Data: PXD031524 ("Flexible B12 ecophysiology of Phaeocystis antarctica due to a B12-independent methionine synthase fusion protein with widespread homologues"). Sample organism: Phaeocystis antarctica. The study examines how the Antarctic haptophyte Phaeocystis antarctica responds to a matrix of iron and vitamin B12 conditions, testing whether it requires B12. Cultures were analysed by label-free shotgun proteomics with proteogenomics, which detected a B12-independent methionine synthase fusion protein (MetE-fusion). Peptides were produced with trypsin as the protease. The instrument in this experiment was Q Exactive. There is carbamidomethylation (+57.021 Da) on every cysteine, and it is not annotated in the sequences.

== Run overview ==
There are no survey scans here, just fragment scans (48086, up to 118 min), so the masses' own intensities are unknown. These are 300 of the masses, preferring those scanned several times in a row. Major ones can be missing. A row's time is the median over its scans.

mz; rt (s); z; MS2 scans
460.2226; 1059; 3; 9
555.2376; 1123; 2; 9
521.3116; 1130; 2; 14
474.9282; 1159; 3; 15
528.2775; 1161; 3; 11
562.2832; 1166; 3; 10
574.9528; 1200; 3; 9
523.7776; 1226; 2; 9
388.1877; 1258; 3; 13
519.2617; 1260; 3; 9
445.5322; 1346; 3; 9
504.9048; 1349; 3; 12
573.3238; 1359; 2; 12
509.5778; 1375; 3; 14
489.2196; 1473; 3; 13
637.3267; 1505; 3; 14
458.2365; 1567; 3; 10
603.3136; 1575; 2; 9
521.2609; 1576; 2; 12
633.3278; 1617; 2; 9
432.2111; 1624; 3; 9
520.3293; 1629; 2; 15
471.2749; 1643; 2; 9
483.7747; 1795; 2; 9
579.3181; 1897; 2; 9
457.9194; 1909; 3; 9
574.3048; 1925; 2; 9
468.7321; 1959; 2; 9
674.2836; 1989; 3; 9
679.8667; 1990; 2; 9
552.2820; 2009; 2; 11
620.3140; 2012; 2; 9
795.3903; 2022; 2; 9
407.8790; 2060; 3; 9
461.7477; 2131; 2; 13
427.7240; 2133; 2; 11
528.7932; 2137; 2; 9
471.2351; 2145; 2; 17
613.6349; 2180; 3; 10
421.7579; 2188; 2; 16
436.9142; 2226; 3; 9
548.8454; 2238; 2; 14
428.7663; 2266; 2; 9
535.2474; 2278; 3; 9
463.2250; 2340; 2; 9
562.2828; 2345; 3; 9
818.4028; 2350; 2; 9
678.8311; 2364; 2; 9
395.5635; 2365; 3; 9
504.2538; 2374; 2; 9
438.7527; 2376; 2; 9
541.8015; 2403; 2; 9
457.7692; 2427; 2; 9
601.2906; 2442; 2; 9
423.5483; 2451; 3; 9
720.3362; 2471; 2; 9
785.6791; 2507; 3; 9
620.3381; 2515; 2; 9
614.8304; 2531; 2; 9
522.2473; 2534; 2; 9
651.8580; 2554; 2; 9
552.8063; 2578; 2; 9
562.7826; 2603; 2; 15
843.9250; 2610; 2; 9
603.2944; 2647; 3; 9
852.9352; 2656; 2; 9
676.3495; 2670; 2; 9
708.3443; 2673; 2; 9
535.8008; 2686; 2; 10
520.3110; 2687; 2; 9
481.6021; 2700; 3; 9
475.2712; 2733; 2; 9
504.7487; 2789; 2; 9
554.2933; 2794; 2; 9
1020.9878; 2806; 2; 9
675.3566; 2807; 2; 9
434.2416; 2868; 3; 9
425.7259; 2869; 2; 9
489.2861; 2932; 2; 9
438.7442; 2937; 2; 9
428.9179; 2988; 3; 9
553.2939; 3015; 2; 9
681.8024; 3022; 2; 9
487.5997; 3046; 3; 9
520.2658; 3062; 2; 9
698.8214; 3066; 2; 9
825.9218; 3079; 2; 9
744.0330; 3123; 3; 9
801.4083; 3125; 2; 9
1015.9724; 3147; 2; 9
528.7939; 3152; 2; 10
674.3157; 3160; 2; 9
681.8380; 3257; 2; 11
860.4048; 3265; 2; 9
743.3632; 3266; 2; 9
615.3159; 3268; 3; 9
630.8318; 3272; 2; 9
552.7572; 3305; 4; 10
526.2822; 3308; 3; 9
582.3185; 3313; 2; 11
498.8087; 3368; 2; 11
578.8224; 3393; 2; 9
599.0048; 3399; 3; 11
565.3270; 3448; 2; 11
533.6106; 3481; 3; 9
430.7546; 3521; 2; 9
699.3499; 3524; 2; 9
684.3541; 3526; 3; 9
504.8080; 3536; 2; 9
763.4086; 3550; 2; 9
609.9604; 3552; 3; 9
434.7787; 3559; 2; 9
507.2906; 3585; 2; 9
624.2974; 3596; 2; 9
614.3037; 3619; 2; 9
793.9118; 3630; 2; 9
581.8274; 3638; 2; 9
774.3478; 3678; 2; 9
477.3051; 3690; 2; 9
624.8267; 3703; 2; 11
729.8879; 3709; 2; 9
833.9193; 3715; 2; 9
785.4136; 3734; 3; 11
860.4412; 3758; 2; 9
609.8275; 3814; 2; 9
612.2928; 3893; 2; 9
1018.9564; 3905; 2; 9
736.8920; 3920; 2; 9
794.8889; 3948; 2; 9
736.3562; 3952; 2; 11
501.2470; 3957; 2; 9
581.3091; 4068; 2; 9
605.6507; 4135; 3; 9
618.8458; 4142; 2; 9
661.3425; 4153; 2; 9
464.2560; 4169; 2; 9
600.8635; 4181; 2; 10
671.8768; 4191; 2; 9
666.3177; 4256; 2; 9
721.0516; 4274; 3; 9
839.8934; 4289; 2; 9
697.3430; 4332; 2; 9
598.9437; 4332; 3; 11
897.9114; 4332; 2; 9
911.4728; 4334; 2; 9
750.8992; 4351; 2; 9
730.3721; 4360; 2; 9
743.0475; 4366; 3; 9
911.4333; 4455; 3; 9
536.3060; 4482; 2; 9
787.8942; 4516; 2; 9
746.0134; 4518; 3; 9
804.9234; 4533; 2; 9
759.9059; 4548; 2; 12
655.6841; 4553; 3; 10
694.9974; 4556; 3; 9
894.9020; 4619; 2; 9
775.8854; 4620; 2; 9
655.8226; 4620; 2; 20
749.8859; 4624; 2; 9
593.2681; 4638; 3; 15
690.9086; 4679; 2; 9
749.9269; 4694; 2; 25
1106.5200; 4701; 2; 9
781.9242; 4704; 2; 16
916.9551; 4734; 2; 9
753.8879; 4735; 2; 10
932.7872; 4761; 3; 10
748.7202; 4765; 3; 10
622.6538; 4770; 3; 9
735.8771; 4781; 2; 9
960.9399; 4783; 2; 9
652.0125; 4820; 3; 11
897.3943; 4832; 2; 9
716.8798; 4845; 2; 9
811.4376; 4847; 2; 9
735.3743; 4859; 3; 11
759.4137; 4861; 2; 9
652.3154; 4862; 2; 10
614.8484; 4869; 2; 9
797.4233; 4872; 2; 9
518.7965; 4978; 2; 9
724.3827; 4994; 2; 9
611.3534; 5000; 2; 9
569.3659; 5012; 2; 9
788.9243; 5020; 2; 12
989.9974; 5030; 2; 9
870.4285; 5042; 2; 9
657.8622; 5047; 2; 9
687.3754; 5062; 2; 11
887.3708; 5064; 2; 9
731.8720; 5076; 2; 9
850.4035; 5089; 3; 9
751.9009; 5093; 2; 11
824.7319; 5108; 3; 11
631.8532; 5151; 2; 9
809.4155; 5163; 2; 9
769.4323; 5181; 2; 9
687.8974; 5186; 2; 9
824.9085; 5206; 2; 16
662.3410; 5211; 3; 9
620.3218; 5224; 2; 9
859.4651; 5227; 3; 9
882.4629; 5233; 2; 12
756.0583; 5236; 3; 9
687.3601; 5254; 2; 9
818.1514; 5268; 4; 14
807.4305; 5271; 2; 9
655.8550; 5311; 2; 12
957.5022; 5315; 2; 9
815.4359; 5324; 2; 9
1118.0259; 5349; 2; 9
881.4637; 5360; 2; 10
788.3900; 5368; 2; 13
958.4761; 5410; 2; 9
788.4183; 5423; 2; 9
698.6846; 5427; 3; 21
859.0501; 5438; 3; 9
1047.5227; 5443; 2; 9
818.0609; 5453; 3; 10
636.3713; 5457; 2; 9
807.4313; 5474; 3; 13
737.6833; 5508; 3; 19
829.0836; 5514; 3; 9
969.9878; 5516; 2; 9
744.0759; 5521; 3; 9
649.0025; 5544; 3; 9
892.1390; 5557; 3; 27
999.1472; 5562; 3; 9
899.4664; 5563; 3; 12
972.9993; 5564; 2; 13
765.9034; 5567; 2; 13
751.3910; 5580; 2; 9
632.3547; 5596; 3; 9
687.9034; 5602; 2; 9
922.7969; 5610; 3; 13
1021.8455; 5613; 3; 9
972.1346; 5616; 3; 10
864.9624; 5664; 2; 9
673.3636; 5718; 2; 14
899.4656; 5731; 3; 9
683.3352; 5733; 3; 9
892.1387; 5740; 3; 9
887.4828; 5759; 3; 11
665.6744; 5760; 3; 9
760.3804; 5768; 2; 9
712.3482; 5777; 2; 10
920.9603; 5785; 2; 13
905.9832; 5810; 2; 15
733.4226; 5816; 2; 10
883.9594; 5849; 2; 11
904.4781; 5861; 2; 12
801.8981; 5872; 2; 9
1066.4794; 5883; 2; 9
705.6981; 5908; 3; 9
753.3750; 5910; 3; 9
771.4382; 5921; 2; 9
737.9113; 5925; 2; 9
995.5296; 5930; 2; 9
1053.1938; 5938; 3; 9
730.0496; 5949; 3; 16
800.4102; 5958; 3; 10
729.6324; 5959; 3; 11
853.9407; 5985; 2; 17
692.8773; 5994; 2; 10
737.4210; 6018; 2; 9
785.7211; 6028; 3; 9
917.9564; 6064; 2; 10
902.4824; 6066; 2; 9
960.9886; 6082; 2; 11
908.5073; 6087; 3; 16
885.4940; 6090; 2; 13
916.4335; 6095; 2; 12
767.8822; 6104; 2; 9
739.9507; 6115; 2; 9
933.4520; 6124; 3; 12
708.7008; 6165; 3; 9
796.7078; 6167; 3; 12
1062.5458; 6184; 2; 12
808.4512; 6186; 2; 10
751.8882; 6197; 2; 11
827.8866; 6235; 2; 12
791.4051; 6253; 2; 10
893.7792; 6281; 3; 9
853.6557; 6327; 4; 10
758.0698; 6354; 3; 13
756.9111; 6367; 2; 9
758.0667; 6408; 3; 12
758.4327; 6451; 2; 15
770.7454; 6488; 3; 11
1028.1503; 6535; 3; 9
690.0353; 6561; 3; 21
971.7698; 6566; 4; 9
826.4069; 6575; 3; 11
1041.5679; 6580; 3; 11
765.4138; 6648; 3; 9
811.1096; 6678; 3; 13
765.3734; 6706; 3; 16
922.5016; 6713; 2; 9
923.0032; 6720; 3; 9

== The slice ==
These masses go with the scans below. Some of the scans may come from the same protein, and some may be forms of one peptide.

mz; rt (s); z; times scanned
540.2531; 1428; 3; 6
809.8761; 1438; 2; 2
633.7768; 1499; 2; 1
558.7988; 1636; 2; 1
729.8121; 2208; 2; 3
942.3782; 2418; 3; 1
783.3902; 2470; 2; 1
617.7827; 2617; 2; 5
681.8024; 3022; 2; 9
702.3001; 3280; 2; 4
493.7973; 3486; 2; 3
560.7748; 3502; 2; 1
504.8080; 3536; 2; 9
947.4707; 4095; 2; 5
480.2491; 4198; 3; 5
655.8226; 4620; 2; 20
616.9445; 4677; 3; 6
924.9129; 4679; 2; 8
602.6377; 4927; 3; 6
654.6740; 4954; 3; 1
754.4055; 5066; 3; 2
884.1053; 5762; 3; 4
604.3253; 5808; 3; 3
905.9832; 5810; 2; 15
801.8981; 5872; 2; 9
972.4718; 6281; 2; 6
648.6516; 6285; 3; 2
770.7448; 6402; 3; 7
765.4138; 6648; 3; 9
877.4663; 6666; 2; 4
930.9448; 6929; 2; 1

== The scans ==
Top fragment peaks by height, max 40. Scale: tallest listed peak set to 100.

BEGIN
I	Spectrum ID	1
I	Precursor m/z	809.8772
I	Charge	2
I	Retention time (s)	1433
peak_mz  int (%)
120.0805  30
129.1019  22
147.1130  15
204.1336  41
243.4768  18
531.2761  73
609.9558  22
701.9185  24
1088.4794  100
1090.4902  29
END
Best candidate: GAFGGSGRPGEDPTEGK
Est. probability: 60%
From: Uncharacterized protein (PANT1444_LOCUS3807, A0A7S0HD95), if the peptide is right
Peak annotations: y(1) = 147.1130 | y(2) = 204.1336 | y(5) = 531.2761 | b(12) = 1088.4794 | y(1)-H2O = 129.1019 | imm(F) = 120.0805

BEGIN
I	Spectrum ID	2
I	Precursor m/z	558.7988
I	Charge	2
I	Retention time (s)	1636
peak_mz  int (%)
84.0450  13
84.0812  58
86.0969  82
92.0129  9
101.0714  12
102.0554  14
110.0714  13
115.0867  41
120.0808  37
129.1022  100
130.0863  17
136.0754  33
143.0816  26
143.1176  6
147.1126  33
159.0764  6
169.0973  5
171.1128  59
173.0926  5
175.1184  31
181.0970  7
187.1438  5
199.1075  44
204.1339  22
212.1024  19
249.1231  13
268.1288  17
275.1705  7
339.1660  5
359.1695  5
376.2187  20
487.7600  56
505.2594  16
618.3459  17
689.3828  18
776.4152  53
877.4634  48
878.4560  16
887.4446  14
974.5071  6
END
Best candidate: AAPTSALETAGK
Est. probability: 99%
From: Leishmanolysin (PANT1444_LOCUS14416, A0A7S0HTZ4)
Peak annotations: y(1) = 147.1126 | y(2) = 204.1339 | y(3) = 275.1705 | y(4) = 376.2187 | y(5) = 505.2594 | y(6) = 618.3459 | y(7) = 689.3828 | y(8) = 776.4152 | y(9) = 877.4634 | y(10) = 974.5071 | y(10)^2 = 487.7600 | b(2) = 143.0816 | y(1)-H2O = 129.1022 | y(1)-NH3 = 130.0863 | a(2) = 115.0867 | internal SA = 159.0764 | internal AP = 169.0973 | internal PT-CO = 171.1128 | internal TA = 173.0926 | internal PT-H2O = 181.0970 | internal PT = 199.1075 | imm(E-H2O) = 84.0450 | imm(K-NH3) = 84.0812 | imm(L/I) = 86.0969 | imm(E) = 102.0554

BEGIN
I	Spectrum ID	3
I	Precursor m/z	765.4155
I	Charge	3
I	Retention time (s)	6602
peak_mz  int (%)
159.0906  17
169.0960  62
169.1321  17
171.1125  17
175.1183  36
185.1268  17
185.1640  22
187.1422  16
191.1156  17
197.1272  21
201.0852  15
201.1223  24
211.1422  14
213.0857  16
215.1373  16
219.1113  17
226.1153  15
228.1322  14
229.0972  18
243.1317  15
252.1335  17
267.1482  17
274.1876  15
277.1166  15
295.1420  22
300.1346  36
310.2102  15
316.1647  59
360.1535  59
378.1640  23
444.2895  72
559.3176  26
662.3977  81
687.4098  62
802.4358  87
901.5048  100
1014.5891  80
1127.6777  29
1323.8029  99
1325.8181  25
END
Best candidate: MPAFFETFPVILVDKDGIVR
Est. probability: 99%
From: Photosystem II CP47 reaction center protein (psbB, G9FIA1)
Peak annotations: y(1) = 175.1183 | y(2) = 274.1876 | y(4) = 444.2895 | y(5) = 559.3176 | y(6) = 687.4098 | y(7) = 802.4358 | y(8) = 901.5048 | y(9) = 1014.5891 | y(10) = 1127.6777 | y(12) = 1323.8029 | y(12)^2 = 662.3977 | b(2) = 229.0972 | b(3) = 300.1346 | internal PA = 169.0960 | internal PV-CO = 169.1321 | internal GI = 171.1125 | internal AF-CO = 191.1156 | internal PV = 197.1272 | internal AF = 219.1113 | internal FF-CO = 267.1482 | internal FE = 277.1166 | internal FF = 295.1420 | internal PVI = 310.2102 | internal PAF = 316.1647 | internal FET-H2O = 360.1535 | internal FET = 378.1640

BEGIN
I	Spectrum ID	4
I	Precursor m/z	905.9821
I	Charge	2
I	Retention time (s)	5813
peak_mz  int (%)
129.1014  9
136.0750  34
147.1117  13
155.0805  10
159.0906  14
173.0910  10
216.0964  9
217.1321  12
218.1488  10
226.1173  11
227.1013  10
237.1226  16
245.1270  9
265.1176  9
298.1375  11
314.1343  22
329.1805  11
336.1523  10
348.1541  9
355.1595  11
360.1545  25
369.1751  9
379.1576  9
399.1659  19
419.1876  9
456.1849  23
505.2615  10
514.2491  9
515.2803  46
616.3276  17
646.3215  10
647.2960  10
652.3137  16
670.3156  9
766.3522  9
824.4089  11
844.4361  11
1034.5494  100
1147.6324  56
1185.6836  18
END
Best candidate: TAYTNILPITAFEASAK
Est. probability: 99%
From: Pyruvate kinase (PANT1444_LOCUS8040, A0A7S0EFE3)
Peak annotations: y(1) = 147.1117 | y(2) = 218.1488 | y(5) = 505.2615 | y(8) = 824.4089 | y(10) = 1034.5494 | y(11) = 1147.6324 | b(2) = 173.0910 | b(3) = 336.1523 | y(1)-H2O = 129.1014 | b(2)-H2O = 155.0805 | b(4)-H2O = 419.1876 | b(6)-H2O = 646.3215 | b(6)-NH3 = 647.2960 | internal TN = 216.0964 | internal YT-CO = 237.1226 | internal YT = 265.1176 | internal TNI = 329.1805 | internal AFE = 348.1541 | internal YTN = 379.1576 | imm(Y) = 136.0750

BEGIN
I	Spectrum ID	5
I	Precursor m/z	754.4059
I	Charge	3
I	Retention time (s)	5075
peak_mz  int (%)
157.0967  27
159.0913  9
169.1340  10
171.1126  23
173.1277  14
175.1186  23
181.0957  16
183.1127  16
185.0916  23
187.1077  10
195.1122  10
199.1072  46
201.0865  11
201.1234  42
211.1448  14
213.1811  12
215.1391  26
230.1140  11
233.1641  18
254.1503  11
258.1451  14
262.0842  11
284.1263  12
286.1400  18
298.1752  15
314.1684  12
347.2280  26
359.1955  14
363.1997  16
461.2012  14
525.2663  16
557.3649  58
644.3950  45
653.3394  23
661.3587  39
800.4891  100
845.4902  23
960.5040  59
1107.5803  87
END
Best candidate: SGITTTPGTFVDGNIGVSPITVK
Est. probability: 90%
From: Uncharacterized protein (PANT1444_LOCUS2892, A0A7S0E2F3)
Peak annotations: y(3) = 347.2280 | y(5) = 557.3649 | y(6) = 644.3950 | y(8) = 800.4891 | b(3) = 258.1451 | b(4) = 359.1955 | internal SPI = 298.1752

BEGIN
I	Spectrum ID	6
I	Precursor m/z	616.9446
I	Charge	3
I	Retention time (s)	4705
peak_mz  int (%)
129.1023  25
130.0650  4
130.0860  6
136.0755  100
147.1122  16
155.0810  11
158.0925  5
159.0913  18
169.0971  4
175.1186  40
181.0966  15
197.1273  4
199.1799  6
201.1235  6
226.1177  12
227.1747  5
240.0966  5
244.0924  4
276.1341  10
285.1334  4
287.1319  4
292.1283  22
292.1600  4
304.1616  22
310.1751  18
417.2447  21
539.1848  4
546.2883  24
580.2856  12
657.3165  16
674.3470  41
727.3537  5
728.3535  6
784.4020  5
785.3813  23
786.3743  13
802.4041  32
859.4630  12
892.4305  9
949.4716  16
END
Best candidate: YQWDSGYFQQEIER
Est. probability: 99%
From: Photosystem II CP47 reaction center protein (psbB, G9FIA1)
Peak annotations: y(1) = 175.1186 | y(2) = 304.1616 | y(3) = 417.2447 | y(4) = 546.2883 | y(5) = 674.3470 | y(6) = 802.4041 | y(7) = 949.4716 | b(2) = 292.1283 | y(1)-NH3 = 158.0925 | y(2)-NH3 = 287.1319 | y(5)-NH3 = 657.3165 | y(6)-NH3 = 785.3813 | internal FQ = 276.1341 | imm(Y) = 136.0755 | imm(W) = 159.0913

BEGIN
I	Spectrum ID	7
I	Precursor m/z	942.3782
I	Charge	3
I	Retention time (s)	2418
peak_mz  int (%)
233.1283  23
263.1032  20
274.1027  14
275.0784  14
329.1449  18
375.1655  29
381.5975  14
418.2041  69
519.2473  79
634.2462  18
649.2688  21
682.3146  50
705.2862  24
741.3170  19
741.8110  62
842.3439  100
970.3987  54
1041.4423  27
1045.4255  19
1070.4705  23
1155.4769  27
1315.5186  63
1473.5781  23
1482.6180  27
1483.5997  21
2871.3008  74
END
Best candidate: FDNQEAPYNSADGTCNAQCYTGADR
Est. probability: 99%
From: Leishmanolysin (PANT1444_LOCUS14416, A0A7S0HTZ4)
Peak annotations: y(4) = 418.2041 | y(5) = 519.2473 | y(6) = 682.3146 | y(7) = 842.3439 | y(8) = 970.3987 | y(9) = 1041.4423 | y(10) = 1155.4769 | y(11) = 1315.5186 | y(13) = 1473.5781 | b(2) = 263.1032 | b(5) = 634.2462 | b(6) = 705.2862 | y(11)-H2O^2 = 649.2688 | internal SAD = 274.1027 | internal CN = 275.0784 | internal QEA = 329.1449 | internal PYN = 375.1655

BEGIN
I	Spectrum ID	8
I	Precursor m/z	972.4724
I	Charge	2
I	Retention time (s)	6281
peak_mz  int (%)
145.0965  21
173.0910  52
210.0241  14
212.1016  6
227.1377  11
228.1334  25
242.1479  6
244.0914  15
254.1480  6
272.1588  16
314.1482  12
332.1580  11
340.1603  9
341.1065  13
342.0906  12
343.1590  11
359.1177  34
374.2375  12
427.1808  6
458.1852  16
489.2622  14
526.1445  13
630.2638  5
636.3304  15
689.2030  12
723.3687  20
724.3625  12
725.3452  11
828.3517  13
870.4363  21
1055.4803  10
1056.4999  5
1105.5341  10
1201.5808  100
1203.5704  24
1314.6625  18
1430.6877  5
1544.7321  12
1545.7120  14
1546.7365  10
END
Best candidate: TAVQDDLPSFFSFDNLK
Est. probability: 99%
From: Uncharacterized protein (PANT1444_LOCUS3807, A0A7S0HD95)
Peak annotations: y(3) = 374.2375 | y(4) = 489.2622 | y(5) = 636.3304 | y(6) = 723.3687 | y(7) = 870.4363 | y(10) = 1201.5808 | y(11) = 1314.6625 | y(13) = 1544.7321 | b(2) = 173.0910 | b(3) = 272.1588 | b(6) = 630.2638 | b(3)-H2O = 254.1480 | b(7)-H2O = 725.3452 | b(10)-H2O = 1056.4999 | b(11)-H2O = 1203.5704 | a(2) = 145.0965 | internal VQ = 228.1334 | internal QD = 244.0914 | internal PSF-H2O = 314.1482 | internal PSF = 332.1580 | internal VQD = 343.1590 | internal QDD = 359.1177 | internal VQDD = 458.1852

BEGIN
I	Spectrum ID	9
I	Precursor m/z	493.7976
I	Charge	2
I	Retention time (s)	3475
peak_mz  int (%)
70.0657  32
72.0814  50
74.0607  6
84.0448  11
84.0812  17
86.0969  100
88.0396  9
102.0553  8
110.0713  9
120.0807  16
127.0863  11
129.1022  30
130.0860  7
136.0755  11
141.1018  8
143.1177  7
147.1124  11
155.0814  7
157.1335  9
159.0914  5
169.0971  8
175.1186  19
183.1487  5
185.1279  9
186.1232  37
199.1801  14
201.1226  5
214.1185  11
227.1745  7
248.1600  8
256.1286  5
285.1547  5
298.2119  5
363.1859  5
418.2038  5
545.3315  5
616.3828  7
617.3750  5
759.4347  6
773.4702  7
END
Best candidate: NVAILLDTK
Est. probability: 99%
From: Pyruvate kinase (PANT1444_LOCUS8040, A0A7S0EFE3)
Peak annotations: y(1) = 147.1124 | y(2) = 248.1600 | y(3) = 363.1859 | y(7) = 773.4702 | b(2) = 214.1185 | b(3) = 285.1547 | y(1)-H2O = 129.1022 | y(1)-NH3 = 130.0860 | a(2) = 186.1232 | internal AI-CO = 157.1335 | internal AI = 185.1279 | internal IL-CO = 199.1801 | internal IL = 227.1745 | internal AIL = 298.2119 | imm(V) = 72.0814 | imm(T) = 74.0607 | imm(K-NH3) = 84.0812 | imm(L/I) = 86.0969 | imm(D) = 88.0396

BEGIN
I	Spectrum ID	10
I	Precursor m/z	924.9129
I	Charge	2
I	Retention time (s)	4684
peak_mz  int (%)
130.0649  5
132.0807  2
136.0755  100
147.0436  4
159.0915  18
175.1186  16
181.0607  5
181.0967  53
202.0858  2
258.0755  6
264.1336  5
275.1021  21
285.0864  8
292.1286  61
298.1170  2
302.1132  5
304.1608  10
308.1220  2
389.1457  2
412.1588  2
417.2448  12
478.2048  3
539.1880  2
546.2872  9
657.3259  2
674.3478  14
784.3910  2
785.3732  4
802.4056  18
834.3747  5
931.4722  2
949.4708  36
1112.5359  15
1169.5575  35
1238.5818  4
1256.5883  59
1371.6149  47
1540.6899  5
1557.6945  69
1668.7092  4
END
The same neutral mass as scan 6, in a different charge state and at about the same time. Shared peaks include scan 6's b(2), y(1), y(2), y(3), y(4), y(5), y(6) and y(7).
Best candidate: YQWDSGYFQQEIER
Est. probability: 99%
From: Photosystem II CP47 reaction center protein (psbB, G9FIA1)
Peak annotations: y(1) = 175.1186 | y(2) = 304.1608 | y(3) = 417.2448 | y(4) = 546.2872 | y(5) = 674.3478 | y(6) = 802.4056 | y(7) = 949.4708 | y(8) = 1112.5359 | y(9) = 1169.5575 | y(10) = 1256.5883 | y(11) = 1371.6149 | y(12) = 1557.6945 | b(2) = 292.1286 | b(3) = 478.2048 | y(6)-H2O = 784.3910 | y(6)-NH3 = 785.3732 | y(10)-H2O = 1238.5818 | y(13)-H2O^2 = 834.3747 | b(2)-NH3 = 275.1021 | a(2) = 264.1336 | internal WD = 302.1132 | internal SGY = 308.1220 | internal WDS = 389.1457 | imm(Y) = 136.0755 | imm(W) = 159.0915

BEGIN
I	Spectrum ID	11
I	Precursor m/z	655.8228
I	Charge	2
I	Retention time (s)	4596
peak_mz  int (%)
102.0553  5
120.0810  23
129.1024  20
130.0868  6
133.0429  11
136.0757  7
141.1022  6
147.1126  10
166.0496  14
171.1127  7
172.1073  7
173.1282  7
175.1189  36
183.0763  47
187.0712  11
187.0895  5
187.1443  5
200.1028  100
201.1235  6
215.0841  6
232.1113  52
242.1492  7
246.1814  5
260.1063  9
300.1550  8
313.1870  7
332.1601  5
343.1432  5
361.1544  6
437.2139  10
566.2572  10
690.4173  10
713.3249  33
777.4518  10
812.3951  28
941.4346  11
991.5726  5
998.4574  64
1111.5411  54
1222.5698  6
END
Best candidate: AQLGEVFEFDR
Est. probability: 99%
From: Photosystem II CP47 reaction center protein (psbB, G9FIA1)
Peak annotations: y(1) = 175.1189 | y(3) = 437.2139 | y(4) = 566.2572 | y(5) = 713.3249 | y(6) = 812.3951 | y(7) = 941.4346 | y(8) = 998.4574 | y(9) = 1111.5411 | b(2) = 200.1028 | b(3) = 313.1870 | y(10)-NH3 = 1222.5698 | b(2)-NH3 = 183.0763 | a(2) = 172.1073 | internal LG = 171.1127 | internal GE = 187.0712 | internal QL = 242.1492 | internal LGE = 300.1550 | imm(E) = 102.0553 | imm(F) = 120.0810

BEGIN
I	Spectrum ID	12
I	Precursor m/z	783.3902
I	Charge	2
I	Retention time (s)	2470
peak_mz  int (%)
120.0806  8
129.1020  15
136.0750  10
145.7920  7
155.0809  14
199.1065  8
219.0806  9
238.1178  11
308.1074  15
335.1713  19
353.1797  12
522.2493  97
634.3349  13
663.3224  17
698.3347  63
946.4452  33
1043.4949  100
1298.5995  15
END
Best candidate: GLPGPTPPADGVATCR
Est. probability: 90%
From: Leishmanolysin (PANT1444_LOCUS14416, A0A7S0HTZ4)
Peak annotations: y(6) = 663.3224 | y(9) = 946.4452 | y(10) = 1043.4949 | y(10)^2 = 522.2493 | y(13) = 1298.5995 | y(14)^2 = 698.3347 | internal PG = 155.0809 | internal PT = 199.1065 | internal PGPT = 353.1797

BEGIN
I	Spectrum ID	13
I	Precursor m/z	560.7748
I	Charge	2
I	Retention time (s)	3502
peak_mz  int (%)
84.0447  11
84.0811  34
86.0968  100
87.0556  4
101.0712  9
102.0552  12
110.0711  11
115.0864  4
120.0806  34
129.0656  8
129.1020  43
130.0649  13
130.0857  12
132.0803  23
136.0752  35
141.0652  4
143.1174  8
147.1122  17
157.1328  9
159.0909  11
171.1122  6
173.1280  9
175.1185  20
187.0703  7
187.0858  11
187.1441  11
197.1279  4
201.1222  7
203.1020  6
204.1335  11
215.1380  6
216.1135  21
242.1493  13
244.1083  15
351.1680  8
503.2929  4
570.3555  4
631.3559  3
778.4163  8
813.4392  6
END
Best candidate: GWDQGLLGM[Oxidation]K
Est. probability: 90%
From: peptidylprolyl isomerase (PANT1444_LOCUS9136, A0A7S0HK47)
Peak annotations: y(1) = 147.1122 | y(3) = 351.1680 | b(2) = 244.1083 | y(1)-H2O = 129.1020 | y(1)-NH3 = 130.0857 | a(2) = 216.1135 | imm(Q-NH3) = 84.0447 | imm(K-NH3) = 84.0811 | imm(L/I) = 86.0968 | imm(Q) = 101.0712 | imm(W) = 159.0909

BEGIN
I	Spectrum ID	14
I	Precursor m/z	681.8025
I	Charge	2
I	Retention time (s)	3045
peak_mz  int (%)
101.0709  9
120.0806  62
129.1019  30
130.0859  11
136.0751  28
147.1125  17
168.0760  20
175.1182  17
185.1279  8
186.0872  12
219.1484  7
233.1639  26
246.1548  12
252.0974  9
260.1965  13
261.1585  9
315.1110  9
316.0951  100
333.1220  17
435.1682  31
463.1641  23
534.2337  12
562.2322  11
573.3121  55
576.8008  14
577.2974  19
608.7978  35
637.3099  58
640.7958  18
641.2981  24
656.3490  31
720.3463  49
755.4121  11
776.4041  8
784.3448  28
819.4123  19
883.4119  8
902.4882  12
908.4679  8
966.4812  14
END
Best candidate: QGM[Oxidation]FVM[Dioxidation]PFMAR
Est. probability: 60%
Lower-ranked matches: QGM[Oxidation]FVMPFM[Dioxidation]AR (prob. 25%)
Localization is not certain.
From: Photosystem II CP47 reaction center protein (psbB, G9FIA1)
Peak annotations, assuming the first: y(1) = 175.1182 | y(2) = 246.1548 | y(6) = 784.3448 | y(7) = 883.4119 | b(2) = 186.0872 | b(3) = 333.1220 | b(2)-H2O = 168.0760 | b(3)-H2O = 315.1110 | b(3)-NH3 = 316.0951 | b(4)-NH3 = 463.1641 | b(5)-NH3 = 562.2322 | a(1) = 101.0709 | imm(F) = 120.0806

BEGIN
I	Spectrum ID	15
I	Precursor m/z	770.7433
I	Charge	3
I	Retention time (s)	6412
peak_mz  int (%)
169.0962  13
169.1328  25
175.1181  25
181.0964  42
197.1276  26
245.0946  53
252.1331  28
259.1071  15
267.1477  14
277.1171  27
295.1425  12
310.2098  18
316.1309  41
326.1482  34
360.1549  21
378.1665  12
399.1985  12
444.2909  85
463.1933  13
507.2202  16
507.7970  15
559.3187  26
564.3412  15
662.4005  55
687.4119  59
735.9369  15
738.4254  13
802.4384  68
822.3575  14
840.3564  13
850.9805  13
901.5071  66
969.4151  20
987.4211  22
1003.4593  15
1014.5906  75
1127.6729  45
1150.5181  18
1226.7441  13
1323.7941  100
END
Against scan 3, this peptide measures about 15.98 Da heavier. Recurring here: that scan's y(5), y(6), y(7), y(8), y(9), y(10), y(12) and y(12)^2.
Best candidate: M[Oxidation]PAFFETFPVILVDKDGIVR
Est. probability: 99%
From: Photosystem II CP47 reaction center protein (psbB, G9FIA1)
Peak annotations: y(1) = 175.1181 | y(4) = 444.2909 | y(5) = 559.3187 | y(6) = 687.4119 | y(7) = 802.4384 | y(8) = 901.5071 | y(9) = 1014.5906 | y(9)^2 = 507.7970 | y(10) = 1127.6729 | y(10)^2 = 564.3412 | y(11) = 1226.7441 | y(12) = 1323.7941 | y(12)^2 = 662.4005 | y(13)^2 = 735.9369 | y(15)^2 = 850.9805 | b(2) = 245.0946 | b(3) = 316.1309 | b(7) = 840.3564 | b(8) = 987.4211 | b(2)-CH4SO = 181.0964 | b(3)-CH4SO = 252.1331 | b(4)-CH4SO = 399.1985 | b(8)-H2O = 969.4151 | internal PA = 169.0962 | internal PV-CO = 169.1328 | internal PV = 197.1276 | internal FE-H2O = 259.1071 | internal FF-CO = 267.1477 | internal FE = 277.1171 | internal FF = 295.1425 | internal PVI = 310.2098 | internal FET-H2O = 360.1549 | internal FET = 378.1665

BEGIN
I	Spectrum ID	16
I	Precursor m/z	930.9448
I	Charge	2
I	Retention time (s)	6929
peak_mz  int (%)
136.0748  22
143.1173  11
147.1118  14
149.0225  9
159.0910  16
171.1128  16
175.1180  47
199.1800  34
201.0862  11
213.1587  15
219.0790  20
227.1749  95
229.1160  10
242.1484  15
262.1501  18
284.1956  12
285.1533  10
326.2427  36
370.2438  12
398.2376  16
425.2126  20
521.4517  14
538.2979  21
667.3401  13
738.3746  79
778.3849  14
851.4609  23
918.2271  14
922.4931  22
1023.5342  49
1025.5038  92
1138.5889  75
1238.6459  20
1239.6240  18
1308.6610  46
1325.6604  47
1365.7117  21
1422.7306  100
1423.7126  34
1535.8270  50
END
Best candidate: AVAM[Oxidation]M[Oxidation]SNTTAIAELYSR
Est. probability: 99%
From: Tubulin/FtsZ 2-layer sandwich domain-containing protein (PANT1444_LOCUS2142, A0A7S0HDG0)
Peak annotations: y(1) = 175.1180 | y(2) = 262.1501 | y(3) = 425.2126 | y(4) = 538.2979 | y(5) = 667.3401 | y(6) = 738.3746 | y(7) = 851.4609 | y(8) = 922.4931 | y(9) = 1023.5342 | y(11) = 1238.6459 | y(12) = 1325.6604 | b(2) = 171.1128 | b(3) = 242.1484 | a(2) = 143.1173 | imm(Y) = 136.0748

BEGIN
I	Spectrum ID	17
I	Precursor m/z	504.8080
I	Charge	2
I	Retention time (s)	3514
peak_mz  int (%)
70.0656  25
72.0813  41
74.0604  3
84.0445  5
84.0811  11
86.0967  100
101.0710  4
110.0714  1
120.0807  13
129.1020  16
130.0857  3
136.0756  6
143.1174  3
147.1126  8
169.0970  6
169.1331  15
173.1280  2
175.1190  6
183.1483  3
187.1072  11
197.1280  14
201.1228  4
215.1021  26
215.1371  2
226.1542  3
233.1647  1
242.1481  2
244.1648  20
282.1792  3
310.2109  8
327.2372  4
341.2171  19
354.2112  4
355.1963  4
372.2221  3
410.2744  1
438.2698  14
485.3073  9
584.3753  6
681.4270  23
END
Best candidate: VDLPVLQPK
Est. probability: 99%
From: Pyruvate kinase (PANT1444_LOCUS8040, A0A7S0EFE3)
Peak annotations: y(1) = 147.1126 | y(2) = 244.1648 | y(3) = 372.2221 | y(4) = 485.3073 | y(5) = 584.3753 | y(6) = 681.4270 | y(6)^2 = 341.2171 | b(2) = 215.1021 | y(1)-H2O = 129.1020 | y(1)-NH3 = 130.0857 | y(2)-H2O = 226.1542 | y(3)-H2O = 354.2112 | y(3)-NH3 = 355.1963 | a(2) = 187.1072 | internal PV-CO = 169.1331 | internal PV = 197.1280 | internal LQ = 242.1481 | internal LPV = 310.2109 | internal PVLQ = 438.2698 | imm(P) = 70.0656 | imm(V) = 72.0813 | imm(Q-NH3) = 84.0445 | imm(K-NH3) = 84.0811 | imm(L/I) = 86.0967 | imm(Q) = 101.0710

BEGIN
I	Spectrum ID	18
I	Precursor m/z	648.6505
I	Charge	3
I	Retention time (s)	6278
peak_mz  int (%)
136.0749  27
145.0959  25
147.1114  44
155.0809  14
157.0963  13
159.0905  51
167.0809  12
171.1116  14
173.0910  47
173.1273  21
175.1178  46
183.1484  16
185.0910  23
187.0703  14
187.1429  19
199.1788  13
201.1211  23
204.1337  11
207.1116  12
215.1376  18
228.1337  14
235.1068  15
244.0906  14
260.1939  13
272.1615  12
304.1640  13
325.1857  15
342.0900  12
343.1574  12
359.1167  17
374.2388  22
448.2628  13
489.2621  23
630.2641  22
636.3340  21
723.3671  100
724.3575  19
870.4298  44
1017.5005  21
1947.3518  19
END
The same neutral mass as scan 8, at another charge and at about the same time. Shared peaks include scan 8's b(2), b(3), b(6), y(3), y(4), y(5), y(6) and y(7).
Best candidate: TAVQDDLPSFFSFDNLK
Est. probability: 99%
From: Uncharacterized protein (PANT1444_LOCUS3807, A0A7S0HD95)
Peak annotations: y(1) = 147.1114 | y(2) = 260.1939 | y(3) = 374.2388 | y(4) = 489.2621 | y(5) = 636.3340 | y(6) = 723.3671 | y(7) = 870.4298 | y(8) = 1017.5005 | b(2) = 173.0910 | b(3) = 272.1615 | b(6) = 630.2641 | b(2)-H2O = 155.0809 | a(2) = 145.0959 | internal PS-CO = 157.0963 | internal PS-H2O = 167.0809 | internal AV = 171.1116 | internal PS = 185.0910 | internal SF-CO = 207.1116 | internal VQ = 228.1337 | internal SF = 235.1068 | internal QD = 244.0906 | internal VQD = 343.1574 | internal QDD = 359.1167

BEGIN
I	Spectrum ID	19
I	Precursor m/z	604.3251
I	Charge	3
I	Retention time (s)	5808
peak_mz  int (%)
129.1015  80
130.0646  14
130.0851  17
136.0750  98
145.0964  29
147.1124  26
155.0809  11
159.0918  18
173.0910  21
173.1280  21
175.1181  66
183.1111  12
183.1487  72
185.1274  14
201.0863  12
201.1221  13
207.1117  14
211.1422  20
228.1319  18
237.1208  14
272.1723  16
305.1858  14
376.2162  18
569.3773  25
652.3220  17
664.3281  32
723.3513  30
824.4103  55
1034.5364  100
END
Same neutral mass as scan 4, at another charge and at about the same time. Recurring here: that scan's b(2), y(1), y(8) and y(10).
Best candidate: TAYTNILPITAFEASAK
Est. probability: 99%
From: Pyruvate kinase (PANT1444_LOCUS8040, A0A7S0EFE3)
Peak annotations: y(1) = 147.1124 | y(3) = 305.1858 | y(4) = 376.2162 | y(6) = 652.3220 | y(7) = 723.3513 | y(8) = 824.4103 | y(10) = 1034.5364 | b(2) = 173.0910 | b(6) = 664.3281 | y(1)-H2O = 129.1015 | y(1)-NH3 = 130.0851 | y(2)-NH3 = 201.1221 | b(2)-H2O = 155.0809 | a(2) = 145.0964 | internal LP-CO = 183.1487 | internal EA = 201.0863 | internal LP = 211.1422 | internal NI = 228.1319 | imm(Y) = 136.0750

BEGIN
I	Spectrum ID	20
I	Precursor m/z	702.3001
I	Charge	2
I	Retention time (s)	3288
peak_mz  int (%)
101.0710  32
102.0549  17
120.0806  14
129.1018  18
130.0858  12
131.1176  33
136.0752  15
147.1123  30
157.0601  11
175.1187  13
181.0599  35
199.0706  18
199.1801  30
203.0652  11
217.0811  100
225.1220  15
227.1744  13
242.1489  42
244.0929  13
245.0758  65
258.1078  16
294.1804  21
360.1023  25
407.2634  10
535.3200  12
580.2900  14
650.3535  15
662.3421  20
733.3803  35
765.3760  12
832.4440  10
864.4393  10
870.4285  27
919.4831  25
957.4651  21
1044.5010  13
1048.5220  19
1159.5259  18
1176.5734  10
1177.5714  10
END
Best candidate: DEDSSGYDQIFK
Est. probability: 99%
From: Pyruvate kinase (PANT1444_LOCUS8040, A0A7S0EFE3)
Peak annotations: y(1) = 147.1123 | y(2) = 294.1804 | y(3) = 407.2634 | y(4) = 535.3200 | y(5) = 650.3535 | y(7) = 870.4285 | y(8) = 957.4651 | y(9) = 1044.5010 | y(10) = 1159.5259 | b(2) = 245.0758 | b(3) = 360.1023 | y(1)-H2O = 129.1018 | y(1)-NH3 = 130.0858 | a(2) = 217.0811 | internal DS = 203.0652 | internal QI = 242.1489 | internal DQ = 244.0929 | imm(Q) = 101.0710 | imm(E) = 102.0549 | imm(F) = 120.0806 | imm(Y) = 136.0752

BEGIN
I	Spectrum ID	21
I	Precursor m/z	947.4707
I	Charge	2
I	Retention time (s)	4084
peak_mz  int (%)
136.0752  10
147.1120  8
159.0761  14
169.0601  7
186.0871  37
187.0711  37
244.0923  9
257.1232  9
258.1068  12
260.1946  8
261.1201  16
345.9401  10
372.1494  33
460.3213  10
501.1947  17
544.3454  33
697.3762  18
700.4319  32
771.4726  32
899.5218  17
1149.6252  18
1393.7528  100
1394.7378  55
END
Best candidate: DAGQEPFSYQAGVGQVIK
Est. probability: 99%
From: peptidylprolyl isomerase (PANT1444_LOCUS9136, A0A7S0HK47)
Peak annotations: y(1) = 147.1120 | y(2) = 260.1946 | y(5) = 544.3454 | y(7) = 700.4319 | y(8) = 771.4726 | y(9) = 899.5218 | y(11) = 1149.6252 | y(13) = 1393.7528 | y(13)^2 = 697.3762 | b(2) = 187.0711 | b(3) = 244.0923 | b(4) = 372.1494 | b(5) = 501.1947 | b(2)-H2O = 169.0601 | a(2) = 159.0761 | internal GQ = 186.0871 | internal AGQ = 257.1232 | internal QE = 258.1068 | imm(Y) = 136.0752

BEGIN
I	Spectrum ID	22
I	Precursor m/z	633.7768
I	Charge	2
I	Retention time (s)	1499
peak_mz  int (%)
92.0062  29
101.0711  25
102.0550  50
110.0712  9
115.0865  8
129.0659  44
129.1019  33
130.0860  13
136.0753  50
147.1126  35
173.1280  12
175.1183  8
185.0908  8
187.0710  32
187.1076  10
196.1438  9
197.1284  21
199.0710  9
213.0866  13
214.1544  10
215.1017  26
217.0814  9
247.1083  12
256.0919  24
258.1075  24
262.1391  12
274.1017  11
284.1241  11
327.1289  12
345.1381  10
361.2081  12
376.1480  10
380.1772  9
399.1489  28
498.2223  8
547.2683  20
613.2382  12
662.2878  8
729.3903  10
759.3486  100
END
Best candidate: AGESYPDADVDK
Est. probability: 99%
From: Elongation factor P (PANT1444_LOCUS2844, A0A7S0E1Z1)
Peak annotations: y(1) = 147.1126 | y(2) = 262.1391 | y(3) = 361.2081 | y(5) = 547.2683 | y(6) = 662.2878 | y(7) = 759.3486 | y(7)^2 = 380.1772 | b(2) = 129.0659 | b(3) = 258.1075 | b(4) = 345.1381 | y(1)-H2O = 129.1019 | y(1)-NH3 = 130.0860 | b(4)-H2O = 327.1289 | a(2) = 101.0711 | internal PD-CO = 185.0908 | internal GE = 187.0710 | internal DV-CO = 187.1076 | internal ES-H2O = 199.0710 | internal PD = 213.0866 | internal DV = 215.1017 | internal ES = 217.0814 | internal GES-H2O = 256.0919 | internal GES = 274.1017 | internal PDA = 284.1241 | internal YPD = 376.1480 | internal PDAD = 399.1489 | imm(E) = 102.0550 | imm(Y) = 136.0753

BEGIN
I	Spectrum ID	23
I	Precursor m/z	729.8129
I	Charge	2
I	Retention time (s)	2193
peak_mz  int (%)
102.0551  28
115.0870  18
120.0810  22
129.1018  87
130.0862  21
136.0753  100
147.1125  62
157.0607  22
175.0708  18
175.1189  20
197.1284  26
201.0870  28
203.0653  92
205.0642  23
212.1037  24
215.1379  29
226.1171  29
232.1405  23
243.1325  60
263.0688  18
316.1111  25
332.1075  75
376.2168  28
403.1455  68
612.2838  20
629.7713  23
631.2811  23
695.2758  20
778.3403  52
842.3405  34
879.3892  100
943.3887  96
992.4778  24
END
Best candidate: SDEALTFDNSM[Oxidation]GR
Est. probability: 99%
From: Leishmanolysin (PANT1444_LOCUS14416, A0A7S0HTZ4)
Peak annotations: y(1) = 175.1189 | y(2) = 232.1405 | y(6) = 695.2758 | y(7) = 842.3405 | y(8) = 943.3887 | b(2) = 203.0653 | b(3) = 332.1075 | b(4) = 403.1455 | y(6)-CH4SO = 631.2811 | y(7)-CH4SO = 778.3403 | y(8)-CH4SO = 879.3892 | y(9)-CH4SO = 992.4778 | a(2) = 175.0708 | internal LT-H2O = 197.1284 | internal EA = 201.0870 | internal M[Oxidation]G = 205.0642 | internal LT = 215.1379 | internal DEA = 316.1111 | imm(E) = 102.0551 | imm(F) = 120.0810

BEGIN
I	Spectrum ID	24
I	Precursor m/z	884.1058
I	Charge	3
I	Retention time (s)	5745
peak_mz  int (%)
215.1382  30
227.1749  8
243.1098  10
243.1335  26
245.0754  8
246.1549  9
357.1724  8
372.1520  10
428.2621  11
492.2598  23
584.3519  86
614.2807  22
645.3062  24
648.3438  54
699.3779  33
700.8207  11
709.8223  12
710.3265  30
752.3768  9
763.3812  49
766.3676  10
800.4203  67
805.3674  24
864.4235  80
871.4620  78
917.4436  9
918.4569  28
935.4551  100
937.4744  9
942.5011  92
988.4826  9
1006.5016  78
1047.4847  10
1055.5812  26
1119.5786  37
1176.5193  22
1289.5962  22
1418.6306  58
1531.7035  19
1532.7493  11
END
Best candidate: IENQEGLDKFDEILAATDGVM[Oxidation]VAR
Est. probability: 99%
From: Pyruvate kinase (PANT1444_LOCUS8040, A0A7S0EFE3)
Peak annotations: y(2) = 246.1549 | y(4) = 492.2598 | y(6) = 648.3438 | y(7) = 763.3812 | y(8) = 864.4235 | y(9) = 935.4551 | y(10) = 1006.5016 | y(11) = 1119.5786 | b(2) = 243.1335 | b(3) = 357.1724 | b(5) = 614.2807 | b(11) = 1289.5962 | b(11)^2 = 645.3062 | b(12) = 1418.6306 | b(12)^2 = 709.8223 | b(13) = 1531.7035 | b(13)^2 = 766.3676 | y(4)-CH4SO = 428.2621 | y(6)-CH4SO = 584.3519 | y(7)-CH4SO = 699.3779 | y(8)-CH4SO = 800.4203 | y(9)-CH4SO = 871.4620 | y(9)-H2O = 917.4436 | y(10)-CH4SO = 942.5011 | y(10)-H2O = 988.4826 | y(11)-CH4SO = 1055.5812 | b(12)-H2O^2 = 700.8207 | a(2) = 215.1382 | internal IL = 227.1749 | internal NQ = 243.1098 | internal DE = 245.0754 | internal ENQ = 372.1520

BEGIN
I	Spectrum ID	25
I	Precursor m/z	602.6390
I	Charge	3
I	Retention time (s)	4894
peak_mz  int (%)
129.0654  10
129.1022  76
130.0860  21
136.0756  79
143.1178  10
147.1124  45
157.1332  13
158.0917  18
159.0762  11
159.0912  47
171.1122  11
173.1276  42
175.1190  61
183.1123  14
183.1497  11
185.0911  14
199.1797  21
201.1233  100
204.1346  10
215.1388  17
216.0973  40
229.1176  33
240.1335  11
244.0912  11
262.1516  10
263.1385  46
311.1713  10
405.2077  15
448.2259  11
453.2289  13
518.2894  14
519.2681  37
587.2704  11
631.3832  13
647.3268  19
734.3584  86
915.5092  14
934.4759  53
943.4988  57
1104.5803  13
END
Best candidate: VESSLGEGLSLSQAWSR
Est. probability: 99%
From: Photosystem II CP47 reaction center protein (psbB, G9FIA1)
Peak annotations: y(1) = 175.1190 | y(2) = 262.1516 | y(3) = 448.2259 | y(4) = 519.2681 | y(5) = 647.3268 | y(6) = 734.3584 | y(8) = 934.4759 | y(10) = 1104.5803 | b(2) = 229.1176 | y(1)-NH3 = 158.0917 | a(2) = 201.1233 | internal LG-CO = 143.1178 | internal LG = 171.1122 | internal SQ = 216.0973 | internal GEG = 244.0912 | imm(W) = 159.0912

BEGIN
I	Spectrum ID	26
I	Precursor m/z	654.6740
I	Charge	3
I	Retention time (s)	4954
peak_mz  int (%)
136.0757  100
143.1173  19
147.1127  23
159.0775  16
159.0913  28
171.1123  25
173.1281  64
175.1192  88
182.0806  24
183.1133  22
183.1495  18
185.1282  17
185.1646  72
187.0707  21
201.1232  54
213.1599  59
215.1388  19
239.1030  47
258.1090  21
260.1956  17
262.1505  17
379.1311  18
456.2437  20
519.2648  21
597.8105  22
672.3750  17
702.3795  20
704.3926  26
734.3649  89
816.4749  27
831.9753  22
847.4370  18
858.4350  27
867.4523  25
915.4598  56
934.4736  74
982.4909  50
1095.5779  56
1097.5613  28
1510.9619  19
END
Against scan 25, the neutral mass is about 156.10 Da heavier. Recurring here: that scan's y(1), y(2), y(4), y(6) and y(8).
Best candidate: RVESSLGEGLSLSQAWSR
Est. probability: 99%
From: Photosystem II CP47 reaction center protein (psbB, G9FIA1)
Peak annotations: y(1) = 175.1192 | y(2) = 262.1505 | y(4) = 519.2648 | y(6) = 734.3649 | y(7) = 847.4370 | y(8) = 934.4736 | y(13)^2 = 702.3795 | b(6) = 672.3750 | b(8) = 858.4350 | b(9) = 915.4598 | b(11)-H2O = 1097.5613 | imm(W) = 159.0913

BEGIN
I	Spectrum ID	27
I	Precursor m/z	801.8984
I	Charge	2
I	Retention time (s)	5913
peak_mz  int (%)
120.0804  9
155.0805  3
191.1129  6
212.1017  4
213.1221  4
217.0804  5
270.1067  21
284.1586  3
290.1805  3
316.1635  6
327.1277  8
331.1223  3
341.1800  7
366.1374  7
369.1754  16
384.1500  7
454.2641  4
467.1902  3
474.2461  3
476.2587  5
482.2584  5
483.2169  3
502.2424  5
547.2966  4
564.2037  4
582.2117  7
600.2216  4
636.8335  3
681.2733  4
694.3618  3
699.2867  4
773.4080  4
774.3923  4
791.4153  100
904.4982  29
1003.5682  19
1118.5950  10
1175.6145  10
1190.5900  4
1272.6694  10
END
Best candidate: unassigned

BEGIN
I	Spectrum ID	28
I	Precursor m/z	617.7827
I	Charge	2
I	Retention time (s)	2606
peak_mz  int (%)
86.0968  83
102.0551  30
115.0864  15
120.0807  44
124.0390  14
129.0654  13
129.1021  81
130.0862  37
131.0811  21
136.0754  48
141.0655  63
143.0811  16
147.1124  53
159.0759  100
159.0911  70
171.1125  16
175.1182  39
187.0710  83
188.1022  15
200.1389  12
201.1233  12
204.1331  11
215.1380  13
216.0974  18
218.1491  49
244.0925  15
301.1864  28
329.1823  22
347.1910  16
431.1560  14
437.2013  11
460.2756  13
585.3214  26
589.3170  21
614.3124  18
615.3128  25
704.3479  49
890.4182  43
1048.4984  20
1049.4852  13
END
Best candidate: GEGTWDEIEAK
Est. probability: 99%
From: Glycerol-3-phosphate dehydrogenase [NAD(+)] (PANT1444_LOCUS14173, A0A7S0EXZ6)
Peak annotations: y(1) = 147.1124 | y(2) = 218.1491 | y(3) = 347.1910 | y(4) = 460.2756 | y(5) = 589.3170 | y(6) = 704.3479 | y(7) = 890.4182 | y(9) = 1048.4984 | b(2) = 187.0710 | b(3) = 244.0925 | y(1)-H2O = 129.1021 | y(1)-NH3 = 130.0862 | y(2)-H2O = 200.1389 | y(2)-NH3 = 201.1233 | y(3)-H2O = 329.1823 | y(7)-NH3^2 = 437.2013 | a(2) = 159.0759 | a(3) = 216.0974 | internal WDE = 431.1560 | imm(L/I) = 86.0968 | imm(E) = 102.0551 | imm(W) = 159.0911

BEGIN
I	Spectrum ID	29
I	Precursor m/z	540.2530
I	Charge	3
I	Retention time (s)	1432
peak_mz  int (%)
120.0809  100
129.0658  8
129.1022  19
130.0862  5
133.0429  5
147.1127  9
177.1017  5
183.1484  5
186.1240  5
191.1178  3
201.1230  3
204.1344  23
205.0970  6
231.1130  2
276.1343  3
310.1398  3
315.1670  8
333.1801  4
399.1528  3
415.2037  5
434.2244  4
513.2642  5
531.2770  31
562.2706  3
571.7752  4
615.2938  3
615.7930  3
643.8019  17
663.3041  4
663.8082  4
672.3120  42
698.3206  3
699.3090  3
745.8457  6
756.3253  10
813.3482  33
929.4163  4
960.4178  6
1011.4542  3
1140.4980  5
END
Best candidate: GAFGGSGRPGEDPTEGK
Est. probability: 99%
From: Uncharacterized protein (PANT1444_LOCUS3807, A0A7S0HD95)
Peak annotations: y(1) = 147.1127 | y(2) = 204.1344 | y(3) = 333.1801 | y(4) = 434.2244 | y(5) = 531.2770 | y(9) = 929.4163 | y(11)^2 = 571.7752 | y(12)^2 = 615.2938 | y(14)^2 = 672.3120 | y(15)^2 = 745.8457 | b(2) = 129.0658 | b(3) = 276.1343 | y(1)-H2O = 129.1022 | y(1)-NH3 = 130.0862 | y(2)-H2O = 186.1240 | y(3)-H2O = 315.1670 | y(5)-H2O = 513.2642 | y(14)-H2O^2 = 663.3041 | b(15)-H2O^2 = 699.3090 | internal FG-CO = 177.1017 | internal FG = 205.0970 | internal PGED = 399.1528 | imm(F) = 120.0809 | y(12)^2 13C = 615.7930 | y(14)-H2O^2 13C = 663.8082

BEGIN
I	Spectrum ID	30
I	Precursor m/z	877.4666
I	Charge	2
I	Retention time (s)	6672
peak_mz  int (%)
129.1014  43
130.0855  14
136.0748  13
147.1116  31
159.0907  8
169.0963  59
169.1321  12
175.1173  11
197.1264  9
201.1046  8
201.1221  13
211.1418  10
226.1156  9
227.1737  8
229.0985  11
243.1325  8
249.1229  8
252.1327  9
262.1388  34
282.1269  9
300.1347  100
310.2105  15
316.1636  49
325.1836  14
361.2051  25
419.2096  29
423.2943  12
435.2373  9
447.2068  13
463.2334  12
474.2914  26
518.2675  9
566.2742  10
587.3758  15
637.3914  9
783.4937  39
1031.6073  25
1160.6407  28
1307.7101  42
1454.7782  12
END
Against scan 3, the neutral mass is about 540.31 Da lighter. The peaks in common include scan 3's b(2) and b(3). Moved by the same mass: that scan's y(8) to 361.2051 (y(3) here), y(9) to 474.2914 (y(4) here), y(10) to 587.3758 (y(5) here), y(12) to 783.4937 (y(7) here).
Best candidate: MPAFFETFPVILVDK
Est. probability: 99%
From: Photosystem II CP47 reaction center protein (psbB, G9FIA1)
Peak annotations: y(1) = 147.1116 | y(2) = 262.1388 | y(3) = 361.2051 | y(4) = 474.2914 | y(5) = 587.3758 | y(7) = 783.4937 | y(9) = 1031.6073 | y(10) = 1160.6407 | y(11) = 1307.7101 | y(12) = 1454.7782 | b(2) = 229.0985 | b(3) = 300.1347 | b(4) = 447.2068 | y(1)-H2O = 129.1014 | y(1)-NH3 = 130.0855 | b(3)-H2O = 282.1269 | a(2) = 201.1046 | a(4) = 419.2096 | internal PA = 169.0963 | internal PV-CO = 169.1321 | internal PV = 197.1264 | internal IL = 227.1737 | internal TF = 249.1229 | internal PVI = 310.2105 | internal PAF = 316.1636 | internal PVIL = 423.2943 | internal PAFF = 463.2334 | internal PVILVD = 637.3914

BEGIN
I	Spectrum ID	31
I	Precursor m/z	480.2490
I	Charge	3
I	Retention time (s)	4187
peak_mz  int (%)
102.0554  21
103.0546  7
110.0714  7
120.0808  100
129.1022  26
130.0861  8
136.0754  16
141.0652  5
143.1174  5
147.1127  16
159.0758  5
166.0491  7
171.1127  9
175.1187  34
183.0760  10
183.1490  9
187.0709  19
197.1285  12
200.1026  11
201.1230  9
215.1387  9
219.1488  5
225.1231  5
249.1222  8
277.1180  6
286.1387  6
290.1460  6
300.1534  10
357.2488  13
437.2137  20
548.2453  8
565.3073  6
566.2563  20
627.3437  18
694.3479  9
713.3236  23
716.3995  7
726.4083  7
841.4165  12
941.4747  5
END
Compared with scan 11, this peptide measures about 128.09 Da heavier. The peaks in common include scan 11's y(1), y(3), y(4) and y(5).
Best candidate: KAQLGEVFEFDR
Est. probability: 99%
From: Photosystem II CP47 reaction center protein (psbB, G9FIA1)
Peak annotations: y(1) = 175.1187 | y(2) = 290.1460 | y(3) = 437.2137 | y(4) = 566.2563 | y(5) = 713.3236 | b(6) = 627.3437 | b(7) = 726.4083 | y(4)-H2O = 548.2453 | internal LG-CO = 143.1174 | internal GE-CO = 159.0758 | internal LG = 171.1127 | internal GE = 187.0709 | internal AQ = 200.1026 | internal FE-CO = 249.1222 | internal FE = 277.1180 | internal GEV = 286.1387 | internal LGE = 300.1534 | imm(E) = 102.0554 | imm(F) = 120.0808

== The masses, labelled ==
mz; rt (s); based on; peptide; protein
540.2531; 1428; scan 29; GAFGGSGRPGEDPTEGK; Uncharacterized protein (A0A7S0HD95)
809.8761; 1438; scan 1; GAFGGSGRPGEDPTEGK (uncertain); Uncharacterized protein (A0A7S0HD95), if the peptide is right
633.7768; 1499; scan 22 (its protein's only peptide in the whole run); AGESYPDADVDK; Elongation factor P (A0A7S0E1Z1) (rests on one peptide)
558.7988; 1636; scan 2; AAPTSALETAGK; Leishmanolysin (A0A7S0HTZ4)
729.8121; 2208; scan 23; SDEALTFDNSM[Oxidation]GR; Leishmanolysin (A0A7S0HTZ4)
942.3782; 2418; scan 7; FDNQEAPYNSADGTCNAQCYTGADR; Leishmanolysin (A0A7S0HTZ4)
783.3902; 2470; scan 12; GLPGPTPPADGVATCR; Leishmanolysin (A0A7S0HTZ4)
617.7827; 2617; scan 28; GEGTWDEIEAK; Glycerol-3-phosphate dehydrogenase [NAD(+)] (A0A7S0EXZ6)
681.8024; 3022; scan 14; QGM[Oxidation]FVM[Dioxidation]PFMAR (site uncertain); psbB
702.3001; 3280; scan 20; DEDSSGYDQIFK; Pyruvate kinase (A0A7S0EFE3)
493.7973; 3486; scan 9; NVAILLDTK; Pyruvate kinase (A0A7S0EFE3)
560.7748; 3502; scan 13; GWDQGLLGM[Oxidation]K; peptidylprolyl isomerase (A0A7S0HK47)
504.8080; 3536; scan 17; VDLPVLQPK; Pyruvate kinase (A0A7S0EFE3)
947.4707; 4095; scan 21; DAGQEPFSYQAGVGQVIK; peptidylprolyl isomerase (A0A7S0HK47)
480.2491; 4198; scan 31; KAQLGEVFEFDR; psbB
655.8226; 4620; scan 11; AQLGEVFEFDR; psbB
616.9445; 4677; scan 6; YQWDSGYFQQEIER; psbB
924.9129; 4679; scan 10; YQWDSGYFQQEIER; psbB
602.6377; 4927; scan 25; VESSLGEGLSLSQAWSR; psbB
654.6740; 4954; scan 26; RVESSLGEGLSLSQAWSR; psbB
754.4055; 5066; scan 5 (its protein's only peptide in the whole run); SGITTTPGTFVDGNIGVSPITVK; Uncharacterized protein (A0A7S0E2F3) (rests on one peptide)
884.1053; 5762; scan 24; IENQEGLDKFDEILAATDGVM[Oxidation]VAR; Pyruvate kinase (A0A7S0EFE3)
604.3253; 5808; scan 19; TAYTNILPITAFEASAK; Pyruvate kinase (A0A7S0EFE3)
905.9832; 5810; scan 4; TAYTNILPITAFEASAK; Pyruvate kinase (A0A7S0EFE3)
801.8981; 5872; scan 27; unlabelled; -
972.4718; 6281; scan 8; TAVQDDLPSFFSFDNLK; Uncharacterized protein (A0A7S0HD95)
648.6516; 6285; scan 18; TAVQDDLPSFFSFDNLK; Uncharacterized protein (A0A7S0HD95)
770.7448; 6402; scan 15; M[Oxidation]PAFFETFPVILVDKDGIVR; psbB
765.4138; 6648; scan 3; MPAFFETFPVILVDKDGIVR; psbB
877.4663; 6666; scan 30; MPAFFETFPVILVDK; psbB
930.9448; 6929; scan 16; AVAM[Oxidation]M[Oxidation]SNTTAIAELYSR; Tubulin/FtsZ 2-layer sandwich domain-containing protein (A0A7S0HDG0)

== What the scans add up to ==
- Scans 2, 7, 12 and 23: 4 peptides of Leishmanolysin (PANT1444_LOCUS14416, A0A7S0HTZ4). These scans cover residues 94-109, 155-167, 459-483 and 488-499 of its 843 residues.
- Scans 3, 6, 10, 11, 14, 15, 25, 26, 30 and 31: 8 peptides of Photosystem II CP47 reaction center protein (psbB, G9FIA1). These scans cover residues 58-68, 273-304, 359-378 and 423-434 of its 509 residues.
- Scans 4, 9, 17, 19, 20 and 24: 5 peptides of Pyruvate kinase (PANT1444_LOCUS8040, A0A7S0EFE3). These scans cover residues 64-72, 171-179, 227-250, 347-358 and 495-511 of its 519 residues.
- Scans 8, 18 and 29: 2 peptides of Uncharacterized protein (PANT1444_LOCUS3807, A0A7S0HD95). These scans cover residues 53-69 and 99-115 of its 354 residues. Scan 1 may belong here too.
- Scans 13 and 21: 2 peptides of peptidylprolyl isomerase (PANT1444_LOCUS9136, A0A7S0HK47). These scans cover residues 50-77 of its 118 residues.